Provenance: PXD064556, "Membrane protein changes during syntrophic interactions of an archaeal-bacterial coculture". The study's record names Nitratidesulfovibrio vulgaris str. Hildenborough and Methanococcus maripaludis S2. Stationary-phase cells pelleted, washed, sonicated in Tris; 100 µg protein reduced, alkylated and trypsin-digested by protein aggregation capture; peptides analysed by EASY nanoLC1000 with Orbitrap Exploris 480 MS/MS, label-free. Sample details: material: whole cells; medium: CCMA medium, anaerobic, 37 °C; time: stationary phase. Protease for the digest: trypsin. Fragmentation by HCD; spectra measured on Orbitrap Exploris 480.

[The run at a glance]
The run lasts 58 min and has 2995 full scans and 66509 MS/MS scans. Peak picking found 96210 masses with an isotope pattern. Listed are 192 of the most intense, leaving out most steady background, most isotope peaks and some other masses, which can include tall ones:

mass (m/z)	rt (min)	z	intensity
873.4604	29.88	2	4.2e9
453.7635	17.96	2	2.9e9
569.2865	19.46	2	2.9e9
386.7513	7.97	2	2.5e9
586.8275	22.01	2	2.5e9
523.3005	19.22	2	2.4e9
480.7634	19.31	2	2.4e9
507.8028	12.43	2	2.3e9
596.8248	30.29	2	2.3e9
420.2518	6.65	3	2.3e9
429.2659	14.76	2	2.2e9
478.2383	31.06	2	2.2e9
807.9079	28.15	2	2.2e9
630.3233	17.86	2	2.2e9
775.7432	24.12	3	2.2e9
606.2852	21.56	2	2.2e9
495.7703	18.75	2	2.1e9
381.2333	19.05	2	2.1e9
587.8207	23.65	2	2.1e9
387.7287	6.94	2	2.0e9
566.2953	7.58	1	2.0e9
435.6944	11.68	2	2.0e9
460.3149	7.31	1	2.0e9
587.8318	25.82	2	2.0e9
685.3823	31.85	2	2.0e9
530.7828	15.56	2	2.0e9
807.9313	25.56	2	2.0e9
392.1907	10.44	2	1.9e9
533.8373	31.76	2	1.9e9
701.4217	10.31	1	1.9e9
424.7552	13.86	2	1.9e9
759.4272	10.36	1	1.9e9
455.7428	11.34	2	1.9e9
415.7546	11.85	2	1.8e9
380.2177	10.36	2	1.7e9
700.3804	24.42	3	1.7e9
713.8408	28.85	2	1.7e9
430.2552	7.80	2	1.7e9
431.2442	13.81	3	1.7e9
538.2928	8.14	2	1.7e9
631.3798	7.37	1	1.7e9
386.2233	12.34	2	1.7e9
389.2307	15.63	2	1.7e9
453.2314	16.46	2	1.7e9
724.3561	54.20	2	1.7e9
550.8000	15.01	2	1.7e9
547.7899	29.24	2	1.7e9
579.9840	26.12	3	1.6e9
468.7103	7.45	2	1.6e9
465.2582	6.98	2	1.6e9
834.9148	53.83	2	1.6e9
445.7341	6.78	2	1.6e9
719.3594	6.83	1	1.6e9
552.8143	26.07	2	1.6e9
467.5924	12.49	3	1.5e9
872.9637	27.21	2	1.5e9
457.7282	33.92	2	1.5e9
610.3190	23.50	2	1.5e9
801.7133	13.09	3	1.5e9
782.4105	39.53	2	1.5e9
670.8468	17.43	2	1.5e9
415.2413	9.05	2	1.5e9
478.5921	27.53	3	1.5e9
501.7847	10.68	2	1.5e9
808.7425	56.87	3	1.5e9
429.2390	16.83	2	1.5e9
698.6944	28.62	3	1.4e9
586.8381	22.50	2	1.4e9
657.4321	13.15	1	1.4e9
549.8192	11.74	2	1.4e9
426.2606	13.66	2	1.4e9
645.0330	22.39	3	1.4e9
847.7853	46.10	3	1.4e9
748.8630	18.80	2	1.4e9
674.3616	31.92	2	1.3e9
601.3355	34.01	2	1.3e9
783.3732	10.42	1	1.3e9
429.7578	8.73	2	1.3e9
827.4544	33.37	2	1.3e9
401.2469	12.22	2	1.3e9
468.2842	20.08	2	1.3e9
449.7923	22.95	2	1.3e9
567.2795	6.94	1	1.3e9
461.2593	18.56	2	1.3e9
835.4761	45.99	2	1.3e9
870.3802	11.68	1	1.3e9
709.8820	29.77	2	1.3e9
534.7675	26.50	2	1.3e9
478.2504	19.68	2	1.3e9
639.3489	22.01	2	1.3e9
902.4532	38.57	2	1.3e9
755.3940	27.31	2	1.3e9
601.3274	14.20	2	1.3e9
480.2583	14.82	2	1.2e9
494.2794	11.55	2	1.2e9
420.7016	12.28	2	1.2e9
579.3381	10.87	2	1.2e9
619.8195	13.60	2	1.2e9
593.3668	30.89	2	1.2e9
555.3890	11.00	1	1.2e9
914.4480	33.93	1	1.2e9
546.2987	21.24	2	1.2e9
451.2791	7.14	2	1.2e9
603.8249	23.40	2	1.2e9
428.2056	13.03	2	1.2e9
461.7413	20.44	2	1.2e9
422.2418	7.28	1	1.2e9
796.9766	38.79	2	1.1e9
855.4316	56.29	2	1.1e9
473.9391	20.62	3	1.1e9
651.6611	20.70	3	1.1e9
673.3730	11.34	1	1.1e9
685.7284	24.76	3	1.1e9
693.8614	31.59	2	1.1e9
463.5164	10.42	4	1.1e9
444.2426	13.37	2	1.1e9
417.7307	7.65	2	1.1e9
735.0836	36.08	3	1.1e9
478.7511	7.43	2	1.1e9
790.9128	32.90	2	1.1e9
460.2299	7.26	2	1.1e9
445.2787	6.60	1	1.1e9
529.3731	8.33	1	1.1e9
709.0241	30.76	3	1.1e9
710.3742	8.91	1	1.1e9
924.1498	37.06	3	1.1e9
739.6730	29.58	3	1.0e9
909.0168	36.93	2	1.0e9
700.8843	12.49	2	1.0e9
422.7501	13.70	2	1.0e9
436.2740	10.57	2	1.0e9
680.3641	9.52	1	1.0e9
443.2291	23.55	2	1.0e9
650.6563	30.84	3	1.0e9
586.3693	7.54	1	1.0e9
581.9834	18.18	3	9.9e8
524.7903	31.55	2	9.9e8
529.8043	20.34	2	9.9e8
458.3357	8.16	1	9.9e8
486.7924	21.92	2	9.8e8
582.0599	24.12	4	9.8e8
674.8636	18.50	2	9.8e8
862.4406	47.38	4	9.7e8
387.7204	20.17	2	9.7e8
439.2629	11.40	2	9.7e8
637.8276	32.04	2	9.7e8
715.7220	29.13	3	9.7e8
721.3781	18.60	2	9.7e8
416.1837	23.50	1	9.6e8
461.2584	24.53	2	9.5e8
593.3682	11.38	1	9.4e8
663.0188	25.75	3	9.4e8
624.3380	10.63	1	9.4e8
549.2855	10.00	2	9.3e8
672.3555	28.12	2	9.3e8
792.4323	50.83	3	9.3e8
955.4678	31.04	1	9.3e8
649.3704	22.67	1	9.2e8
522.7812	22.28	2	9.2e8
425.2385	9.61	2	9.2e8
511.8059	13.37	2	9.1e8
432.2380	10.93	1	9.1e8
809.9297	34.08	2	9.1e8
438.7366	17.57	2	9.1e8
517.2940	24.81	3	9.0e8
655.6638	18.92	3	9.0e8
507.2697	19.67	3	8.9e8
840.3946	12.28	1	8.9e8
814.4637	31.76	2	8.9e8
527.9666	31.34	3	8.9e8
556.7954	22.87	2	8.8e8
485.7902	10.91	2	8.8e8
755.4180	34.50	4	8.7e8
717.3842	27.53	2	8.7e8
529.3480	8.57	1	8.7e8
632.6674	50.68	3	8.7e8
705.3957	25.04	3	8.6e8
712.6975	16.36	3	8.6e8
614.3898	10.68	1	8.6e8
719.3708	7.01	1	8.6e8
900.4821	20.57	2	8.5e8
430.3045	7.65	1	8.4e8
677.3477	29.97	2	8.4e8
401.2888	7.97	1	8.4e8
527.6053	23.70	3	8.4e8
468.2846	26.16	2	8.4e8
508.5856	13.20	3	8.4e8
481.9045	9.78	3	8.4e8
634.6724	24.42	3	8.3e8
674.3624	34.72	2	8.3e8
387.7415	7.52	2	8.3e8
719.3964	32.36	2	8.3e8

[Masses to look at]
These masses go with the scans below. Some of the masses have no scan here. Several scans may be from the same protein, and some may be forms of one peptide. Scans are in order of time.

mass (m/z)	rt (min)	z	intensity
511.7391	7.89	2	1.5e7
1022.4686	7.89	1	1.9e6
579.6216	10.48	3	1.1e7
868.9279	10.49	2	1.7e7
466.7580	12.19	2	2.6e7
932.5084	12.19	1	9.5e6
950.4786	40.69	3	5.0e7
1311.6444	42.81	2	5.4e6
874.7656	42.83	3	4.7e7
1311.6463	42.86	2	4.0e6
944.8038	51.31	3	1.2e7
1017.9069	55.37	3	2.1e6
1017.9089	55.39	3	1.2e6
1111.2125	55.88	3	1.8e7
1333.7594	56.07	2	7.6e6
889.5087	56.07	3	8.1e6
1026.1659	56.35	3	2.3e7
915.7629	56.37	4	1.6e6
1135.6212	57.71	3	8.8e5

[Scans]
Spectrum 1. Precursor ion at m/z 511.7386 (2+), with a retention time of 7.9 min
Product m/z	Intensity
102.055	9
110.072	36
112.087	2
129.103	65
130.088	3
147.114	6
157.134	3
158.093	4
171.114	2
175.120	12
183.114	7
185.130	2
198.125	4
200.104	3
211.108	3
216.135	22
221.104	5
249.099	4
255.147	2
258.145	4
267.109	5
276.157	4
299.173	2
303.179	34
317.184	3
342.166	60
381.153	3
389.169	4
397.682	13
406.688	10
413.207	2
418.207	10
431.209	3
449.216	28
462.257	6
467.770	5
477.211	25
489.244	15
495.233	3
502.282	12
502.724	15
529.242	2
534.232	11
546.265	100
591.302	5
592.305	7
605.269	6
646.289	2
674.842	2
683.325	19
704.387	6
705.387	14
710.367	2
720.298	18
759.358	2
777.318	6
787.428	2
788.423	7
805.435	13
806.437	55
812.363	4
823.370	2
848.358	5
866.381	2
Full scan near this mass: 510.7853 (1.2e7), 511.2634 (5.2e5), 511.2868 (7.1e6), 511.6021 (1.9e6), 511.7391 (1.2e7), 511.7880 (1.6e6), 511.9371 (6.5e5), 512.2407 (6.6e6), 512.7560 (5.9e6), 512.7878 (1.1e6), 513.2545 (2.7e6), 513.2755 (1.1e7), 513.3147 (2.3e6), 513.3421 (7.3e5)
Peak assignments:
175.120	y1
303.179	y3
418.207	y4
489.244	y5
546.265	y6
683.325	y7
342.166	y7^2
812.363	y8
406.688	y8^2
211.108	b2
477.211	b4
534.232	b5
605.269	b6
720.298	b7
777.318	b8
848.358	b9
158.093	y1-NH3
529.242	y6-NH3
397.682	y8-H2O^2
183.114	a2
449.216	a4
249.099	internal EH-H2O
267.109	internal EH
381.153	internal HGAD
102.055	imm E
110.072	imm H
112.087	imm R-NH3
Assignment: (pyro)-QVEHGADGAR (secure)

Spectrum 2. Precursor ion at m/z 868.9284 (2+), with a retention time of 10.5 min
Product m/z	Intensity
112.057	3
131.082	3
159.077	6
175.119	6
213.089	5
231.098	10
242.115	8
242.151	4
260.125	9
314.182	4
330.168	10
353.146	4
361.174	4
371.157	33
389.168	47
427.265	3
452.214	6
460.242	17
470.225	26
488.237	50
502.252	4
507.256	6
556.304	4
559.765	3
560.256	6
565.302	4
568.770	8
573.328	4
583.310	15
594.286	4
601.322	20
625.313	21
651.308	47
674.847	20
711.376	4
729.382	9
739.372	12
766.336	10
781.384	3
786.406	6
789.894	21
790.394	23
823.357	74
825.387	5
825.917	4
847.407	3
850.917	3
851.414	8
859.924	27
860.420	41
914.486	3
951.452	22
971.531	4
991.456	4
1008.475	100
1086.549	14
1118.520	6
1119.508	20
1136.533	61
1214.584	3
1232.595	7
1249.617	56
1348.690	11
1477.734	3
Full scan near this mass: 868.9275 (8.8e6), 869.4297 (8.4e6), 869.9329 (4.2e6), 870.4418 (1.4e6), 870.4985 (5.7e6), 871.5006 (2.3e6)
Peak assignments:
175.119	y1
507.256	y5
594.286	y6
651.308	y7
766.336	y8
823.357	y9
951.452	y10
1008.475	y11
1136.533	y12
568.770	y12^2
1249.617	y13
625.313	y13^2
1348.690	y14
674.847	y14^2
1477.734	y15
739.372	y15^2
789.894	y16^2
159.077	b2
260.125	b3
389.168	b4
488.237	b5
601.322	b6
729.382	b7
786.406	b8
1086.549	b11
991.456	y11-NH3
1118.520	y12-H2O
1119.508	y12-NH3
559.765	y12-H2O^2
560.256	y12-NH3^2
1232.595	y13-NH3
781.384	y16-NH3^2
242.115	b3-H2O
371.157	b4-H2O
470.225	b5-H2O
583.310	b6-H2O
711.376	b7-H2O
131.082	a2
361.174	a4
460.242	a5
573.328	a6
859.924	p-H2O^2
860.420	p-NH3^2
213.089	internal TE-H2O
231.098	internal TE
242.151	internal LQ
314.182	internal QGK
330.168	internal TEV
427.265	internal LQGK
790.394	y16^2+i
Assignment: SATEVLQGKGDGSGSTSR (secure)

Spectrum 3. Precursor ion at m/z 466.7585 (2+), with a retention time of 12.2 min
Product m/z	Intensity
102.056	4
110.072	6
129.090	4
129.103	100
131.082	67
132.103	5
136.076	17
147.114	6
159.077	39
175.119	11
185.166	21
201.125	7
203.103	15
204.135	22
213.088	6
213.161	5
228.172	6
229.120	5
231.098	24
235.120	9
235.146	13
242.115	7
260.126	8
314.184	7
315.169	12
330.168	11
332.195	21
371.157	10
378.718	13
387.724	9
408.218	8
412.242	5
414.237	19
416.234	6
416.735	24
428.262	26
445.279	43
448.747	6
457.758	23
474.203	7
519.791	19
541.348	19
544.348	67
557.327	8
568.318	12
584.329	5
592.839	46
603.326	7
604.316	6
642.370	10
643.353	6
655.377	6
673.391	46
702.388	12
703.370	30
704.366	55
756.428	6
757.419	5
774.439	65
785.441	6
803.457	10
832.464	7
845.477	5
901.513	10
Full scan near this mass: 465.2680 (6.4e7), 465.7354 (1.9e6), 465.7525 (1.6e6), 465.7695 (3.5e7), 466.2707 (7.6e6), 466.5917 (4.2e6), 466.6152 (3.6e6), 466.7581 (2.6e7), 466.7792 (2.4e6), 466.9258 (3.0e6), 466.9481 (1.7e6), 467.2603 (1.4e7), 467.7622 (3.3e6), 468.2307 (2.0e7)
Relative to scan 2, the neutral mass is about 804.34 Da lighter. Shared peaks include that scan's b2 and b3. Shifted by that mass: that scan's y10 to 147.114 (y1 here), y11 to 204.135 (y2 here), y12 to 332.195 (y3 here), y13 to 445.279 (y4 here), y14 to 544.348 (y5 here).
Peak assignments:
147.114	y1
204.135	y2
332.195	y3
445.279	y4
544.348	y5
673.391	y6
774.439	y7
387.724	y7^2
845.477	y8
159.077	b2
260.126	b3
129.103	y1-H2O
314.184	y3-H2O
315.169	y3-NH3
655.377	y6-H2O
756.428	y7-H2O
757.419	y7-NH3
378.718	y7-H2O^2
414.237	y8-H2O^2
242.115	b3-H2O
371.157	b4-H2O
131.082	a2
457.758	p-H2O^2
185.166	internal VL-CO
201.125	internal EV-CO
203.103	internal TE-CO
213.088	internal TE-H2O
213.161	internal VL
229.120	internal EV
231.098	internal TE
330.168	internal TEV
102.056	imm E
Assignment: SATEVLQGK (secure)

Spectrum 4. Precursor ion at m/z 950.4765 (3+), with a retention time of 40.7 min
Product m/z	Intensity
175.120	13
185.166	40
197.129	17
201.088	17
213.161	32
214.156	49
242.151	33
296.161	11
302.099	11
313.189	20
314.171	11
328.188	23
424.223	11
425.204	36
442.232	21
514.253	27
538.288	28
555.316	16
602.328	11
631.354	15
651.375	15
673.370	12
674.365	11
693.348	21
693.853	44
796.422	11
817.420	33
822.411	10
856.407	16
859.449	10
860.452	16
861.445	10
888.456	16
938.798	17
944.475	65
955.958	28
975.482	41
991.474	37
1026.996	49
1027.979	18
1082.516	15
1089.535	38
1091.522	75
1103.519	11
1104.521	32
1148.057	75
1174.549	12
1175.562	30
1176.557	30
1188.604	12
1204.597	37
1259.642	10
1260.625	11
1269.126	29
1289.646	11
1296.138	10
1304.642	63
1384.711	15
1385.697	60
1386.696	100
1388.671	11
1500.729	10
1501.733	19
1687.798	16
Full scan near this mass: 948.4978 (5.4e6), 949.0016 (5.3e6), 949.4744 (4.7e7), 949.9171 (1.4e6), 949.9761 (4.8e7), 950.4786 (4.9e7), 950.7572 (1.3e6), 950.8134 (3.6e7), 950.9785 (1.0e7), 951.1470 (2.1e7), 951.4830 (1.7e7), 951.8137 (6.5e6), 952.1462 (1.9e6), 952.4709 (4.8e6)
Peak assignments:
175.120	y1
631.354	y6
817.420	y8
888.456	y9
975.482	y10
1089.535	y11
1188.604	y12
1259.642	y13
1388.671	y14
856.407	y17^2
955.958	y19^2
991.474	y20^2
1026.996	y21^2
1091.522	y22^2
1148.057	y23^2
1204.597	y24^2
1269.126	y25^2
1304.642	y26^2
242.151	b2
313.189	b3
442.232	b4
555.316	b5
1082.516	y22-H2O^2
1296.138	y26-NH3^2
296.161	b3-NH3
424.223	b4-H2O
425.204	b4-NH3
538.288	b5-NH3
651.375	b6-NH3
822.411	b16-H2O^2
214.156	a2
944.475	p-H2O^3
201.088	internal AE
314.171	internal LAE
Assignment: QLAELLEAAAQHADEAVNSAGEAGEKAR (secure)

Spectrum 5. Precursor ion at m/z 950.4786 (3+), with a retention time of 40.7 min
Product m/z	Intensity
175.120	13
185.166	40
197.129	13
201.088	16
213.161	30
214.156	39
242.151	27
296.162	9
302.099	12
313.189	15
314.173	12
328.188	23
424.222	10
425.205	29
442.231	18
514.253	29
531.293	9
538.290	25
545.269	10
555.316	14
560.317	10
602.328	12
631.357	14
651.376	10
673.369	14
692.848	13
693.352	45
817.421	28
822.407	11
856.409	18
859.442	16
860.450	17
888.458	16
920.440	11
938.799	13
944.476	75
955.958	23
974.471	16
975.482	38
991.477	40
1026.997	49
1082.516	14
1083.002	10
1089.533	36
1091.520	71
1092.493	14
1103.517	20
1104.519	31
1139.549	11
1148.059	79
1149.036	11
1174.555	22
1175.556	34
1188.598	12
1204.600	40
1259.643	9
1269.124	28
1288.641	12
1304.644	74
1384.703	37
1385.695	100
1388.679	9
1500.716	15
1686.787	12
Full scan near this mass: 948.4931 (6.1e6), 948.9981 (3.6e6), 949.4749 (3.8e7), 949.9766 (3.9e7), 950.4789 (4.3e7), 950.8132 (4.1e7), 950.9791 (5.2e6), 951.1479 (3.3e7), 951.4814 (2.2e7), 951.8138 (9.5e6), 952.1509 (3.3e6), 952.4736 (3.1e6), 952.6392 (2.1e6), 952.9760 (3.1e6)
The same precursor as scan 4 and at about the same time. Recurring here: scan 4's y19^2, y20^2, y21^2, y22^2, y23^2, y24^2, y25^2 and y26^2.
Peak assignments:
175.120	y1
560.317	y5
631.357	y6
817.421	y8
888.458	y9
975.482	y10
1089.533	y11
545.269	y11^2
1188.598	y12
1259.643	y13
1388.679	y14
856.409	y17^2
920.440	y18^2
955.958	y19^2
991.477	y20^2
1026.997	y21^2
1091.520	y22^2
1148.059	y23^2
1204.600	y24^2
1269.124	y25^2
1304.644	y26^2
242.151	b2
313.189	b3
442.231	b4
555.316	b5
1082.516	y22-H2O^2
1083.002	y22-NH3^2
1139.549	y23-NH3^2
296.162	b3-NH3
424.222	b4-H2O
425.205	b4-NH3
538.290	b5-NH3
651.376	b6-NH3
822.407	b16-H2O^2
214.156	a2
944.476	p-H2O^3
201.088	internal AE
314.173	internal LAE
Assignment: QLAELLEAAAQHADEAVNSAGEAGEKAR (secure)

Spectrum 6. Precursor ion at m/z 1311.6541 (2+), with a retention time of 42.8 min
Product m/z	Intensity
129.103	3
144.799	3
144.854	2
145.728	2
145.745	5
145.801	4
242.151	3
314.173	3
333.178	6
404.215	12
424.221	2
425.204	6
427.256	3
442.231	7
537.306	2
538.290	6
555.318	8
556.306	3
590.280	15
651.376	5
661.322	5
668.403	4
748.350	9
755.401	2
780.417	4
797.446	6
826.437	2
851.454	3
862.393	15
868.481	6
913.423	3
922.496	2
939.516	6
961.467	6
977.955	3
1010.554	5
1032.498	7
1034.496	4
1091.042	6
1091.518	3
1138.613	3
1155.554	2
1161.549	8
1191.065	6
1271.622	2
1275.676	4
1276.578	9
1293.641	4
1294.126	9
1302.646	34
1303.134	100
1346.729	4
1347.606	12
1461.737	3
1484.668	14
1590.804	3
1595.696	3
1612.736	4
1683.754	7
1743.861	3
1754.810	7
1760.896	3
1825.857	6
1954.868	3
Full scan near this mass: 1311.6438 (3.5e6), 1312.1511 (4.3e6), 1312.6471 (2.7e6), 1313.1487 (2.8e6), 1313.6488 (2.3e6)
Compared with scan 4, the neutral mass is about 227.11 Da lighter. Recurring here: that scan's b2, b4 and b5. Shifted by that mass, divided by the ion's charge: scan 4's y14 to 1161.549 (y12 here), y21^2 to 913.423 (y19^2 here), y22^2 to 977.955 (y20^2 here), y23^2 to 1034.496 (y21^2 here), y24^2 to 1091.042 (y22^2 here).
Peak assignments:
333.178	y3
404.215	y4
590.280	y6
661.322	y7
748.350	y8
862.393	y9
961.467	y10
1032.498	y11
1161.549	y12
1276.578	y13
1347.606	y14
1484.668	y15
1612.736	y16
1683.754	y17
1754.810	y18
1825.857	y19
913.423	y19^2
1954.868	y20
977.955	y20^2
1034.496	y21^2
1091.042	y22^2
1155.554	y23^2
1191.065	y24^2
242.151	b2
442.231	b4
555.318	b5
668.403	b6
797.446	b7
868.481	b8
939.516	b9
1010.554	b10
1138.613	b11
1275.676	b12
1346.729	b13
1461.737	b14
1590.804	b15
1760.896	b17
129.103	y1-H2O
1595.696	y16-NH3
424.221	b4-H2O
425.204	b4-NH3
537.306	b5-H2O
538.290	b5-NH3
651.376	b6-NH3
780.417	b7-NH3
851.454	b8-NH3
922.496	b9-NH3
1743.861	b17-NH3
1302.646	p-H2O^2
1303.134	p-NH3^2
314.173	internal LAE
427.256	internal LAEL
Assignment: QLAELLEAAAQHADEAVNSAGEAGEK (probable)

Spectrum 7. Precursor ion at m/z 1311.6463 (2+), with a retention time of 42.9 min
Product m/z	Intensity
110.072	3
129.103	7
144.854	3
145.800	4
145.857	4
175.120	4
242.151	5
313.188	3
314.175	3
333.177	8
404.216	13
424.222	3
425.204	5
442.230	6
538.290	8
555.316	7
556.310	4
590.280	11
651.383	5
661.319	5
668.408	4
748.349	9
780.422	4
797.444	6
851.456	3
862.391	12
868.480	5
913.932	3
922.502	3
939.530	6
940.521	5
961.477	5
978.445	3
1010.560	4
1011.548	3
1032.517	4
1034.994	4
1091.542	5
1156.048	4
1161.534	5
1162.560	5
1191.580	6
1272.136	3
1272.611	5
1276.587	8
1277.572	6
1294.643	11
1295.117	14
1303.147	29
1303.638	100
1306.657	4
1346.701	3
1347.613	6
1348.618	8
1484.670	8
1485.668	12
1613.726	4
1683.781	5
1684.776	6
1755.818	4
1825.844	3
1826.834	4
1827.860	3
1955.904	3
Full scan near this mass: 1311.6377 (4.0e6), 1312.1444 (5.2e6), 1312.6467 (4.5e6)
The same precursor as scan 6 and at about the same time. Recurring here: that scan's y9, y10, y12, y13, y14, y15, y17 and y19.
Peak assignments:
333.177	y3
404.216	y4
590.280	y6
661.319	y7
748.349	y8
862.391	y9
961.477	y10
1161.534	y12
1276.587	y13
1347.613	y14
1484.670	y15
1683.781	y17
1825.844	y19
242.151	b2
313.188	b3
442.230	b4
555.316	b5
668.408	b6
797.444	b7
868.480	b8
939.530	b9
1010.560	b10
1346.701	b13
129.103	y1-H2O
424.222	b4-H2O
425.204	b4-NH3
538.290	b5-NH3
651.383	b6-NH3
780.422	b7-NH3
851.456	b8-NH3
922.502	b9-NH3
1303.147	p-NH3^2
314.175	internal LAE
110.072	imm H
1348.618	y14+i
1485.668	y15+i
1684.776	y17+i
1826.834	y19+i
Assignment: QLAELLEAAAQHADEAVNSAGEAGEK (secure)

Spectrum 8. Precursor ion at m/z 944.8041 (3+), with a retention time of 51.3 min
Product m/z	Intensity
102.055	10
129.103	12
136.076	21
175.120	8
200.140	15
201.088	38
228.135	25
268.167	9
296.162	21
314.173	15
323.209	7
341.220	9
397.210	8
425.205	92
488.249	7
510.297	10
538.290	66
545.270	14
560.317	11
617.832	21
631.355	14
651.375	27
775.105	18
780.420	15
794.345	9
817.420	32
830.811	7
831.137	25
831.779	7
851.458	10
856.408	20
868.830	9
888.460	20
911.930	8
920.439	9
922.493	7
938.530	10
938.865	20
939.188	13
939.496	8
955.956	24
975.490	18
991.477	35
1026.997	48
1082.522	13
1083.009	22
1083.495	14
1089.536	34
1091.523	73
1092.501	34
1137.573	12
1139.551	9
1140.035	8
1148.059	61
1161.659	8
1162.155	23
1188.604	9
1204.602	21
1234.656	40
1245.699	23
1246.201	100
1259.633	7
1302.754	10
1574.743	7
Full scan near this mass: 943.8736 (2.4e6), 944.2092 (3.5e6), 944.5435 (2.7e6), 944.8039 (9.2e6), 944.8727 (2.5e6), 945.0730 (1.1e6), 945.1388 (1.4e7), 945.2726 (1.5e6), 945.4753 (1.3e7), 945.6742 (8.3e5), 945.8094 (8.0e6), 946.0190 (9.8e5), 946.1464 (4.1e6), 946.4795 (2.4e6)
Against scan 4, the neutral mass is about 17.02 Da lighter. Recurring here: that scan's y13, y17^2, y19^2, y20^2, y21^2, y22^2, y23^2 and y24^2. Shifted by that mass: scan 4's b4 to 425.205, b5 to 538.290.
Peak assignments:
175.120	y1
560.317	y5
631.355	y6
817.420	y8
888.460	y9
975.490	y10
488.249	y10^2
1089.536	y11
545.270	y11^2
1188.604	y12
1259.633	y13
1574.743	y16
856.408	y17^2
920.439	y18^2
955.956	y19^2
991.477	y20^2
1026.997	y21^2
1091.523	y22^2
1148.059	y23^2
1204.602	y24^2
296.162	b3
425.205	b4
538.290	b5
651.375	b6
780.420	b7
851.458	b8
922.493	b9
911.930	y18-NH3^2
1083.009	y22-NH3^2
1139.551	y23-NH3^2
268.167	a3
397.210	a4
510.297	a5
200.140	internal KA
201.088	internal AE
314.173	internal LAE
102.055	imm E
Assignment: (pyro)-QLAELLEAAAQHADEAVNSAGEAGEKAR (secure)

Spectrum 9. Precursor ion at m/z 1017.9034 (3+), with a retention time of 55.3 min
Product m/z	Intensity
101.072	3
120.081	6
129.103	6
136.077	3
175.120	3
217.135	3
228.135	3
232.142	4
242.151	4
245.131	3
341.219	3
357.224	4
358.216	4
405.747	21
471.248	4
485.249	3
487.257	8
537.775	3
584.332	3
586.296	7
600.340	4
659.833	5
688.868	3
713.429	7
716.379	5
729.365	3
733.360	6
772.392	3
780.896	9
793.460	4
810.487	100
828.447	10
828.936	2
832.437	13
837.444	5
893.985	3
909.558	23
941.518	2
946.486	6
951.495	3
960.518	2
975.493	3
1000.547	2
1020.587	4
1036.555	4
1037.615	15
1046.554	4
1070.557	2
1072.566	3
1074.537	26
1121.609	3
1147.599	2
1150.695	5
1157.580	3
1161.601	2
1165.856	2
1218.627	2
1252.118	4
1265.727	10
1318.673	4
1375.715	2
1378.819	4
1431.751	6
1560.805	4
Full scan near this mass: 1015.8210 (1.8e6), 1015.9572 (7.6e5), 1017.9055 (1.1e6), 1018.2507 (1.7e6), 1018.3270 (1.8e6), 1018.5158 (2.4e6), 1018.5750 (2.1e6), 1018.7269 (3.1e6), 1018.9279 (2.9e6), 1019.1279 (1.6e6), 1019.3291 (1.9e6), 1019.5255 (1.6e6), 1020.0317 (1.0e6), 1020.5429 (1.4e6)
Peak assignments:
175.120	y1
232.142	y2
713.429	y7
357.224	y7^2
810.487	y8
405.747	y8^2
909.558	y9
1037.615	y10
1150.695	y11
1265.727	y12
1378.819	y13
485.249	b4
586.296	b5
733.360	b6
832.437	b7
946.486	b8
1074.537	b9
537.775	b9^2
1318.673	b11
659.833	b11^2
1431.751	b12
716.379	b12^2
1560.805	b13
780.896	b13^2
837.444	b14^2
893.985	b15^2
951.495	b16^2
1121.609	b19^2
793.460	y8-NH3
1020.587	y10-NH3
772.392	b13-NH3^2
828.447	b14-H2O^2
828.936	b14-NH3^2
1161.601	b20-NH3^2
217.135	internal PF-CO
228.135	internal QV
242.151	internal LQ
245.131	internal PF
341.219	internal LQV
358.216	internal PFI
471.248	internal ELLD
487.257	internal PFIE
600.340	internal PFIEL
101.072	imm Q
120.081	imm F
Assignment: DNRVTFVNQPFIELLDLQVPPSALLGR (secure)

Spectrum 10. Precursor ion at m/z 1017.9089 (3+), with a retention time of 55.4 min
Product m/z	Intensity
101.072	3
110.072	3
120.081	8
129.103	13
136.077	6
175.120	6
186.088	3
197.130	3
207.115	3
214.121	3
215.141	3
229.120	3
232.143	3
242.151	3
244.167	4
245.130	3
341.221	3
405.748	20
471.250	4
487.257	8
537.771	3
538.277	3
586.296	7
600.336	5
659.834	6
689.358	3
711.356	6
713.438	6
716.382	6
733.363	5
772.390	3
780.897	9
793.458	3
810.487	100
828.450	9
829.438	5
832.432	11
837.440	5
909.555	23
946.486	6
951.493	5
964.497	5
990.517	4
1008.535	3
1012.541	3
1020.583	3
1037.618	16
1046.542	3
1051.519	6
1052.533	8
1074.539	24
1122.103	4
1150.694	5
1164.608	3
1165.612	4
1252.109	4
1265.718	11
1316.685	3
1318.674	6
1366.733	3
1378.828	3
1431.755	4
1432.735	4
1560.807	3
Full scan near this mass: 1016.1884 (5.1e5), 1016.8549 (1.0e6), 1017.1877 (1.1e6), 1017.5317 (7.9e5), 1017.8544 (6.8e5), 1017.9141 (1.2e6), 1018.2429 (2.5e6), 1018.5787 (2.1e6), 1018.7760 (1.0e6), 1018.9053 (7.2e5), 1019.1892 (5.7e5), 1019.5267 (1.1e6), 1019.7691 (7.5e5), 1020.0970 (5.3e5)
The same precursor as scan 9 and at about the same time. The peaks in common include scan 9's y7, y8, y8^2, y9, y10, y11, y12 and y13.
Peak assignments:
175.120	y1
232.143	y2
713.438	y7
810.487	y8
405.748	y8^2
909.555	y9
1037.618	y10
1150.694	y11
1265.718	y12
1378.828	y13
586.296	b5
733.363	b6
832.432	b7
946.486	b8
1074.539	b9
537.771	b9^2
1318.674	b11
659.834	b11^2
1431.755	b12
716.382	b12^2
1560.807	b13
780.897	b13^2
837.440	b14^2
951.493	b16^2
793.458	y8-NH3
1020.583	y10-NH3
772.390	b13-NH3^2
828.450	b14-H2O^2
1046.542	a9
197.130	internal VP
214.121	internal VN
229.120	internal LD
242.151	internal LQ
245.130	internal PF
341.221	internal LQV
471.250	internal ELLD
487.257	internal PFIE
101.072	imm Q
120.081	imm F
538.277	b9^2+i
Assignment: DNRVTFVNQPFIELLDLQVPPSALLGR (probable)

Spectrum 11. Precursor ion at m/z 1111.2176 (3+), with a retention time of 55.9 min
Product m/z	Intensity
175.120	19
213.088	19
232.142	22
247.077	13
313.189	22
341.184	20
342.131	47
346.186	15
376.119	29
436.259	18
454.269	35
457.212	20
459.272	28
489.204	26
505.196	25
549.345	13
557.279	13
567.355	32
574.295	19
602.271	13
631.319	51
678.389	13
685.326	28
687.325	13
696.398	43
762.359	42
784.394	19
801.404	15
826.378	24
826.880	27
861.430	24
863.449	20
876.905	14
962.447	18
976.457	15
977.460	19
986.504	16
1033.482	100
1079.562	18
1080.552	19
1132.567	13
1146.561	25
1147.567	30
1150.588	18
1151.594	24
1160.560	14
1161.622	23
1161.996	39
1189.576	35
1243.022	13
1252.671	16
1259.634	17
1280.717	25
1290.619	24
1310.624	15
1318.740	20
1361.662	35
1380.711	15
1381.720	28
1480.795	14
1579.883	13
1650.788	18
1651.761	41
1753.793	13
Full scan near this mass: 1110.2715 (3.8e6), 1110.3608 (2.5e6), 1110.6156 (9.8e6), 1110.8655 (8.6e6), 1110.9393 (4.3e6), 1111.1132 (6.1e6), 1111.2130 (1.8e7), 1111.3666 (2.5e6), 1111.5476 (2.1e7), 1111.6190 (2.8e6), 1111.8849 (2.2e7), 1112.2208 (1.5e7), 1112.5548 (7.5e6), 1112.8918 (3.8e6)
Peak assignments:
175.120	y1
962.447	y8
1033.482	y9
1189.576	y11
1290.619	y12
1361.662	y13
1160.560	b10
1259.634	b11
1132.567	a10
Assignment: VRSQNAMMLEVAAQAEQIATGVADETEELAR (probable)
Another precursor seems to contribute: SGPVLLEPIMDVEVVTPDEYLGDVMGDLNGR (3+), giving y2 232.142, b4 341.184, y3 346.186, b5 454.269, y4 459.272, b6 567.355, y5 574.295, y6 631.319, b7 696.398, y7 762.359, y8 861.430, y9 976.457, y11 1146.561, b13 1380.711

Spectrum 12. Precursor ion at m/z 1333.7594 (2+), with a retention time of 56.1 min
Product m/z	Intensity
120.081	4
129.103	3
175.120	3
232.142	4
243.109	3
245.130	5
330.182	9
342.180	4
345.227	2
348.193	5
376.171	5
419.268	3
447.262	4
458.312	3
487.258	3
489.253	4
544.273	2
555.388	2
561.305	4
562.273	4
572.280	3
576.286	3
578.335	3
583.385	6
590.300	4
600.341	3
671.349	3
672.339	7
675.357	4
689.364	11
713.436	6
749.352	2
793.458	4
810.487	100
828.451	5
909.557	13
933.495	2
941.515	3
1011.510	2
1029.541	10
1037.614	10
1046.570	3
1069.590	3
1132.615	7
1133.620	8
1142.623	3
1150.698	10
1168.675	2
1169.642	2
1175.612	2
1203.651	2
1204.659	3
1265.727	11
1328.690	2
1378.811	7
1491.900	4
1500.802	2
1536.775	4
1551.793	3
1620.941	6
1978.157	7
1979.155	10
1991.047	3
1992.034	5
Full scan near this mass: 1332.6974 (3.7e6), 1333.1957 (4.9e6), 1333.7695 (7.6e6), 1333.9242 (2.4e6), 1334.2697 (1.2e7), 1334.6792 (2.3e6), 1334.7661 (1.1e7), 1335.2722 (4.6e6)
Compared with scan 9, this peptide measures about 385.18 Da lighter. Recurring here: scan 9's y2, y7, y8, y9, y10, y11, y12 and y13. Shifted by that mass: that scan's b7 to 447.262 (b4 here), b8 to 561.305 (b5 here), b9 to 689.364 (b6 here), b11 to 933.495 (b8 here), b12 to 1046.570 (b9 here).
Peak assignments:
175.120	y1
232.142	y2
345.227	y3
458.312	y4
713.436	y7
810.487	y8
909.557	y9
1037.614	y10
1150.698	y11
1265.727	y12
1378.811	y13
1491.900	y14
1620.941	y15
1978.157	y18
348.193	b3
447.262	b4
561.305	b5
689.364	b6
933.495	b8
1046.570	b9
1175.612	b10
793.458	y8-NH3
330.182	b3-H2O
544.273	b5-NH3
671.349	b6-H2O
672.339	b6-NH3
1029.541	b9-NH3
419.268	a4
243.109	internal NQ
245.130	internal PF
342.180	internal VNQ
487.258	internal PFIE
600.341	internal PFIEL
120.081	imm F
1979.155	y18+i
Assignment: VTFVNQPFIELLDLQVPPSALLGR (secure)

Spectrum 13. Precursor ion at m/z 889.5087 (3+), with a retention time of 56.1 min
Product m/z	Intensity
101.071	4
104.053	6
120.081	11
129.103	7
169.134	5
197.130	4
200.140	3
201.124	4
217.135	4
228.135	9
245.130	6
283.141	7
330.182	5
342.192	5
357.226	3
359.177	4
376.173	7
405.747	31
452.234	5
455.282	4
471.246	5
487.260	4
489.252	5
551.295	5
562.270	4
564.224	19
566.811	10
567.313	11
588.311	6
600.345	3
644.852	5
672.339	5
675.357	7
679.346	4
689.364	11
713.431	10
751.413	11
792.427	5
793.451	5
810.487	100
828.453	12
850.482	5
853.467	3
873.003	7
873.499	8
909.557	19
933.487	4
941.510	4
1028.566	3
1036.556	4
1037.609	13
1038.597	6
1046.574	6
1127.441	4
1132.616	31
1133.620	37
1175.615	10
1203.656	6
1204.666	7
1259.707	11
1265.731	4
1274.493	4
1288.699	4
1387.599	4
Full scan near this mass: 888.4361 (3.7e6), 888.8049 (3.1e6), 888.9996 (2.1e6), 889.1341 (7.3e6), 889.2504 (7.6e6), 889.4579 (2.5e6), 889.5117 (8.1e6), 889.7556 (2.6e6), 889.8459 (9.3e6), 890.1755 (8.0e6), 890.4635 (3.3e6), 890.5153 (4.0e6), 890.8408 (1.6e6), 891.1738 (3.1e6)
The same neutral mass as scan 12, at another charge and at about the same time. Recurring here: scan 12's b8, b9, b10, y7, y8, y9, y10 and y12.
Peak assignments:
713.431	y7
810.487	y8
405.747	y8^2
909.557	y9
455.282	y9^2
1037.609	y10
1265.731	y12
201.124	b2
689.364	b6
933.487	b8
1046.574	b9
1175.615	b10
1288.699	b11
330.182	b3-H2O
672.339	b6-NH3
1028.566	b9-H2O
169.134	internal VP-CO
197.130	internal VP
200.140	internal QV-CO
217.135	internal PF-CO
228.135	internal QV
245.130	internal PF
471.246	internal ELLD
487.260	internal PFIE
600.345	internal PFIEL
101.071	imm Q
120.081	imm F
Assignment: VTFVNQPFIELLDLQVPPSALLGR (probable)

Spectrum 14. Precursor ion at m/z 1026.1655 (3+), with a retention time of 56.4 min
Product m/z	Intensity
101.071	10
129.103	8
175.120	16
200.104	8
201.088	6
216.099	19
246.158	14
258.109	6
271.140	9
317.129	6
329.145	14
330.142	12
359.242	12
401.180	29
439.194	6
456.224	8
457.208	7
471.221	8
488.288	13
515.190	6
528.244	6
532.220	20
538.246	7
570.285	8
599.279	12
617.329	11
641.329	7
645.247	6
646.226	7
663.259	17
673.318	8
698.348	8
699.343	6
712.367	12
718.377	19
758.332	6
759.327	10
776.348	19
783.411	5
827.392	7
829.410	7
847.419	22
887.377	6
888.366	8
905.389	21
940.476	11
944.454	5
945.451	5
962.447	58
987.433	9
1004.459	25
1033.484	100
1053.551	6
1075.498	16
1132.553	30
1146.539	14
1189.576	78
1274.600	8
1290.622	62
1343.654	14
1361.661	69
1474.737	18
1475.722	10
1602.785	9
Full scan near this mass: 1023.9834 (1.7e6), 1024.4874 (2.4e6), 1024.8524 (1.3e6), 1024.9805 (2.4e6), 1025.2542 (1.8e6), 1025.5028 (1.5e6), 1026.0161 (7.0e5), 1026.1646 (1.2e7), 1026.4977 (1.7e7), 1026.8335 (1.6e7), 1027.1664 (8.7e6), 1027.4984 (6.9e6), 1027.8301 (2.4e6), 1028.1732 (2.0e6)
Relative to scan 11, this peptide measures about 255.16 Da lighter. Recurring here: scan 11's y1, y8, y9, y11, y12 and y13. Shifted by that mass: scan 11's b10 to 905.389 (b8 here), b11 to 1004.459 (b9 here).
Peak assignments:
175.120	y1
246.158	y2
359.242	y3
488.288	y4
617.329	y5
718.377	y6
847.419	y7
962.447	y8
1033.484	y9
1132.553	y10
1189.576	y11
1290.622	y12
1361.661	y13
1474.737	y14
216.099	b2
330.142	b3
401.180	b4
532.220	b5
663.259	b6
776.348	b7
905.389	b8
1004.459	b9
1075.498	b10
1146.539	b11
1274.600	b12
829.410	y7-H2O
1343.654	y13-H2O
515.190	b5-NH3
645.247	b6-H2O
758.332	b7-H2O
759.327	b7-NH3
887.377	b8-H2O
888.366	b8-NH3
987.433	b9-NH3
200.104	internal AQ
201.088	internal AE
258.109	internal EQ
271.140	internal AAQ
317.129	internal NAM
329.145	internal QAE
457.208	internal QAEQ
101.071	imm Q
Assignment: SQNAMMLEVAAQAEQIATGVADETEELAR (secure)

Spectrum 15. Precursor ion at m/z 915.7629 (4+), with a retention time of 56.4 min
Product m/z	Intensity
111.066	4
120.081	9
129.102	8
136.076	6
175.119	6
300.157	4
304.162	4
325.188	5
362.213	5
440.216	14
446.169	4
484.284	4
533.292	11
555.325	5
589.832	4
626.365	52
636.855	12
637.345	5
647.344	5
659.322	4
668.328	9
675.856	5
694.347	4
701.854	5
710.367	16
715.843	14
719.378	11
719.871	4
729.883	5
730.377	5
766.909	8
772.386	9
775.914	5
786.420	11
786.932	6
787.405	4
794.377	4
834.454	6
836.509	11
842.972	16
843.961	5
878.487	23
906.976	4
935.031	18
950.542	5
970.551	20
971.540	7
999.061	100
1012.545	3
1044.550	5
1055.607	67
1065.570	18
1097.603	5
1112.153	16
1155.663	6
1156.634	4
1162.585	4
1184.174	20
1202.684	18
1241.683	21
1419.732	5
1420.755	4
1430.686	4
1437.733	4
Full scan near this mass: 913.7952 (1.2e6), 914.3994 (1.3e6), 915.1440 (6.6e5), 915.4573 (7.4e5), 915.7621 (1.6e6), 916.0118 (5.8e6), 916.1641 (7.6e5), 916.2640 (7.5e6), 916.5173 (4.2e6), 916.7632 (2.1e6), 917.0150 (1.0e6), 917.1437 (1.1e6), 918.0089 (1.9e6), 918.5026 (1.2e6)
Peak assignments:
175.119	y1
304.162	y2
636.855	y10^2
729.883	y12^2
786.420	y13^2
842.972	y14^2
878.487	y15^2
935.031	y16^2
970.551	y17^2
999.061	y18^2
1055.607	y19^2
1112.153	y20^2
1155.663	y21^2
1184.174	y22^2
1241.683	y23^2
484.284	b4
555.325	b5
626.365	b6
362.213	b7^2
836.509	b8
950.542	b9
1065.570	b10
533.292	b10^2
589.832	b11^2
647.344	b12^2
675.856	b13^2
1437.733	b14
719.378	b14^2
775.914	b15^2
834.454	y14-NH3^2
1419.732	b14-H2O
710.367	b14-H2O^2
766.909	b15-H2O^2
300.157	internal LDA
325.188	internal PLN
440.216	internal PLND
668.328	internal PLNDLD
Assignment: VRLDAAPLNDLDGSLIGAIALIADLTVIREQEER (secure)

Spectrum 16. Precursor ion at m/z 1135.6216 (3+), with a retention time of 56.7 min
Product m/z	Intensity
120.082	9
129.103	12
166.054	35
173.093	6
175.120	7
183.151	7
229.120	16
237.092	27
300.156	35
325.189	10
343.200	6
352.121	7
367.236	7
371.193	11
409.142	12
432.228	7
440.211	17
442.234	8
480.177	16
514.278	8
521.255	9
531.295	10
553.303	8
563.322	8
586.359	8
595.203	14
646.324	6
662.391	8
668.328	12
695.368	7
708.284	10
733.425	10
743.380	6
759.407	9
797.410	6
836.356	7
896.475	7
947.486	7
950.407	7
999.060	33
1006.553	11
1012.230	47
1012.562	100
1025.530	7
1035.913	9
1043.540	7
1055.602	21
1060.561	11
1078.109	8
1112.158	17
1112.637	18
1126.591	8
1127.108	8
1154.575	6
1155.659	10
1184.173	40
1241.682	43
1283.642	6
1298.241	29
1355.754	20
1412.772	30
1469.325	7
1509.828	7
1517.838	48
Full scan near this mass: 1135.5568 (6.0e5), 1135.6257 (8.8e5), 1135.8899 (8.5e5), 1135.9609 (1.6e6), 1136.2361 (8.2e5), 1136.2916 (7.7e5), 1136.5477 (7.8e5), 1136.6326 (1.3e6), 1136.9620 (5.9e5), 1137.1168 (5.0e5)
Relative to scan 15, the neutral mass is about 255.18 Da lighter. The peaks in common include that scan's y1, y18^2, y19^2, y20^2, y21^2, y22^2 and y23^2. Shifted by that mass: scan 15's b6 to 371.193 (b4 here), b9 to 695.368 (b7 here).
Peak assignments:
175.120	y1
999.060	y18^2
1055.602	y19^2
1112.158	y20^2
1155.659	y21^2
1184.173	y22^2
1241.682	y23^2
1298.241	y24^2
1355.754	y25^2
1412.772	y26^2
1469.325	y27^2
1517.838	y28^2
229.120	b2
300.156	b3
371.193	b4
695.368	b7
563.322	b6-H2O
343.200	a4
325.189	internal PLN
553.303	internal PLNDL
668.328	internal PLNDLD
Assignment: LDAAPLNDLDGSLIGAIALIADLTVIREQEER (probable)

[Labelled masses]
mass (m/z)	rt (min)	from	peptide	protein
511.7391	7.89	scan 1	(pyro)-QVEHGADGAR	Methyl-accepting chemotaxis protein (Q72AV6)
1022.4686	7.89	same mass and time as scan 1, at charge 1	(pyro)-QVEHGADGAR	Methyl-accepting chemotaxis protein (Q72AV6)
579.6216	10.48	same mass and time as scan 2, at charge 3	SATEVLQGKGDGSGSTSR	Methyl-accepting chemotaxis protein (Q72AV6)
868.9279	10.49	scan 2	SATEVLQGKGDGSGSTSR	Methyl-accepting chemotaxis protein (Q72AV6)
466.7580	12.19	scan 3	SATEVLQGK	Methyl-accepting chemotaxis protein (Q72AV6)
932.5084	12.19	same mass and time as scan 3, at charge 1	SATEVLQGK	Methyl-accepting chemotaxis protein (Q72AV6)
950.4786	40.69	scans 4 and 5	QLAELLEAAAQHADEAVNSAGEAGEKAR	Methyl-accepting chemotaxis protein (Q72AV6)
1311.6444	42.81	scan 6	QLAELLEAAAQHADEAVNSAGEAGEK	Methyl-accepting chemotaxis protein (Q72AV6)
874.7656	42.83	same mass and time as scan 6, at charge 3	QLAELLEAAAQHADEAVNSAGEAGEK	Methyl-accepting chemotaxis protein (Q72AV6)
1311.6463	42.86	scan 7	QLAELLEAAAQHADEAVNSAGEAGEK	Methyl-accepting chemotaxis protein (Q72AV6)
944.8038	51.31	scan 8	(pyro)-QLAELLEAAAQHADEAVNSAGEAGEKAR	Methyl-accepting chemotaxis protein (Q72AV6)
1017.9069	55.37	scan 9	DNRVTFVNQPFIELLDLQVPPSALLGR	Methyl-accepting chemotaxis protein (Q72AV6)
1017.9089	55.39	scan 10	DNRVTFVNQPFIELLDLQVPPSALLGR	Methyl-accepting chemotaxis protein (Q72AV6)
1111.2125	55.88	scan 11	VRSQNAMMLEVAAQAEQIATGVADETEELAR	Methyl-accepting chemotaxis protein (Q72AV6)
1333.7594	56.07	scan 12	VTFVNQPFIELLDLQVPPSALLGR	Methyl-accepting chemotaxis protein (Q72AV6)
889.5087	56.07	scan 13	VTFVNQPFIELLDLQVPPSALLGR	Methyl-accepting chemotaxis protein (Q72AV6)
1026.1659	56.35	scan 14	SQNAMMLEVAAQAEQIATGVADETEELAR	Methyl-accepting chemotaxis protein (Q72AV6)
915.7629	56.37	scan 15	VRLDAAPLNDLDGSLIGAIALIADLTVIREQEER	Methyl-accepting chemotaxis protein (Q72AV6)
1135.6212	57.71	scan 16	LDAAPLNDLDGSLIGAIALIADLTVIREQEER	Methyl-accepting chemotaxis protein (Q72AV6)

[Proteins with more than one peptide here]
- Scans 1, 2, 3, 4, 5, 6, 7, 8, 9, 10, 11, 12, 13, 14, 15 and 16: 11 peptides of Methyl-accepting chemotaxis protein (DVU_1884, Q72AV6, Nitratidesulfovibrio vulgaris). These scans cover residues 408-452, 477-551 and 566-593 of its 800 residues.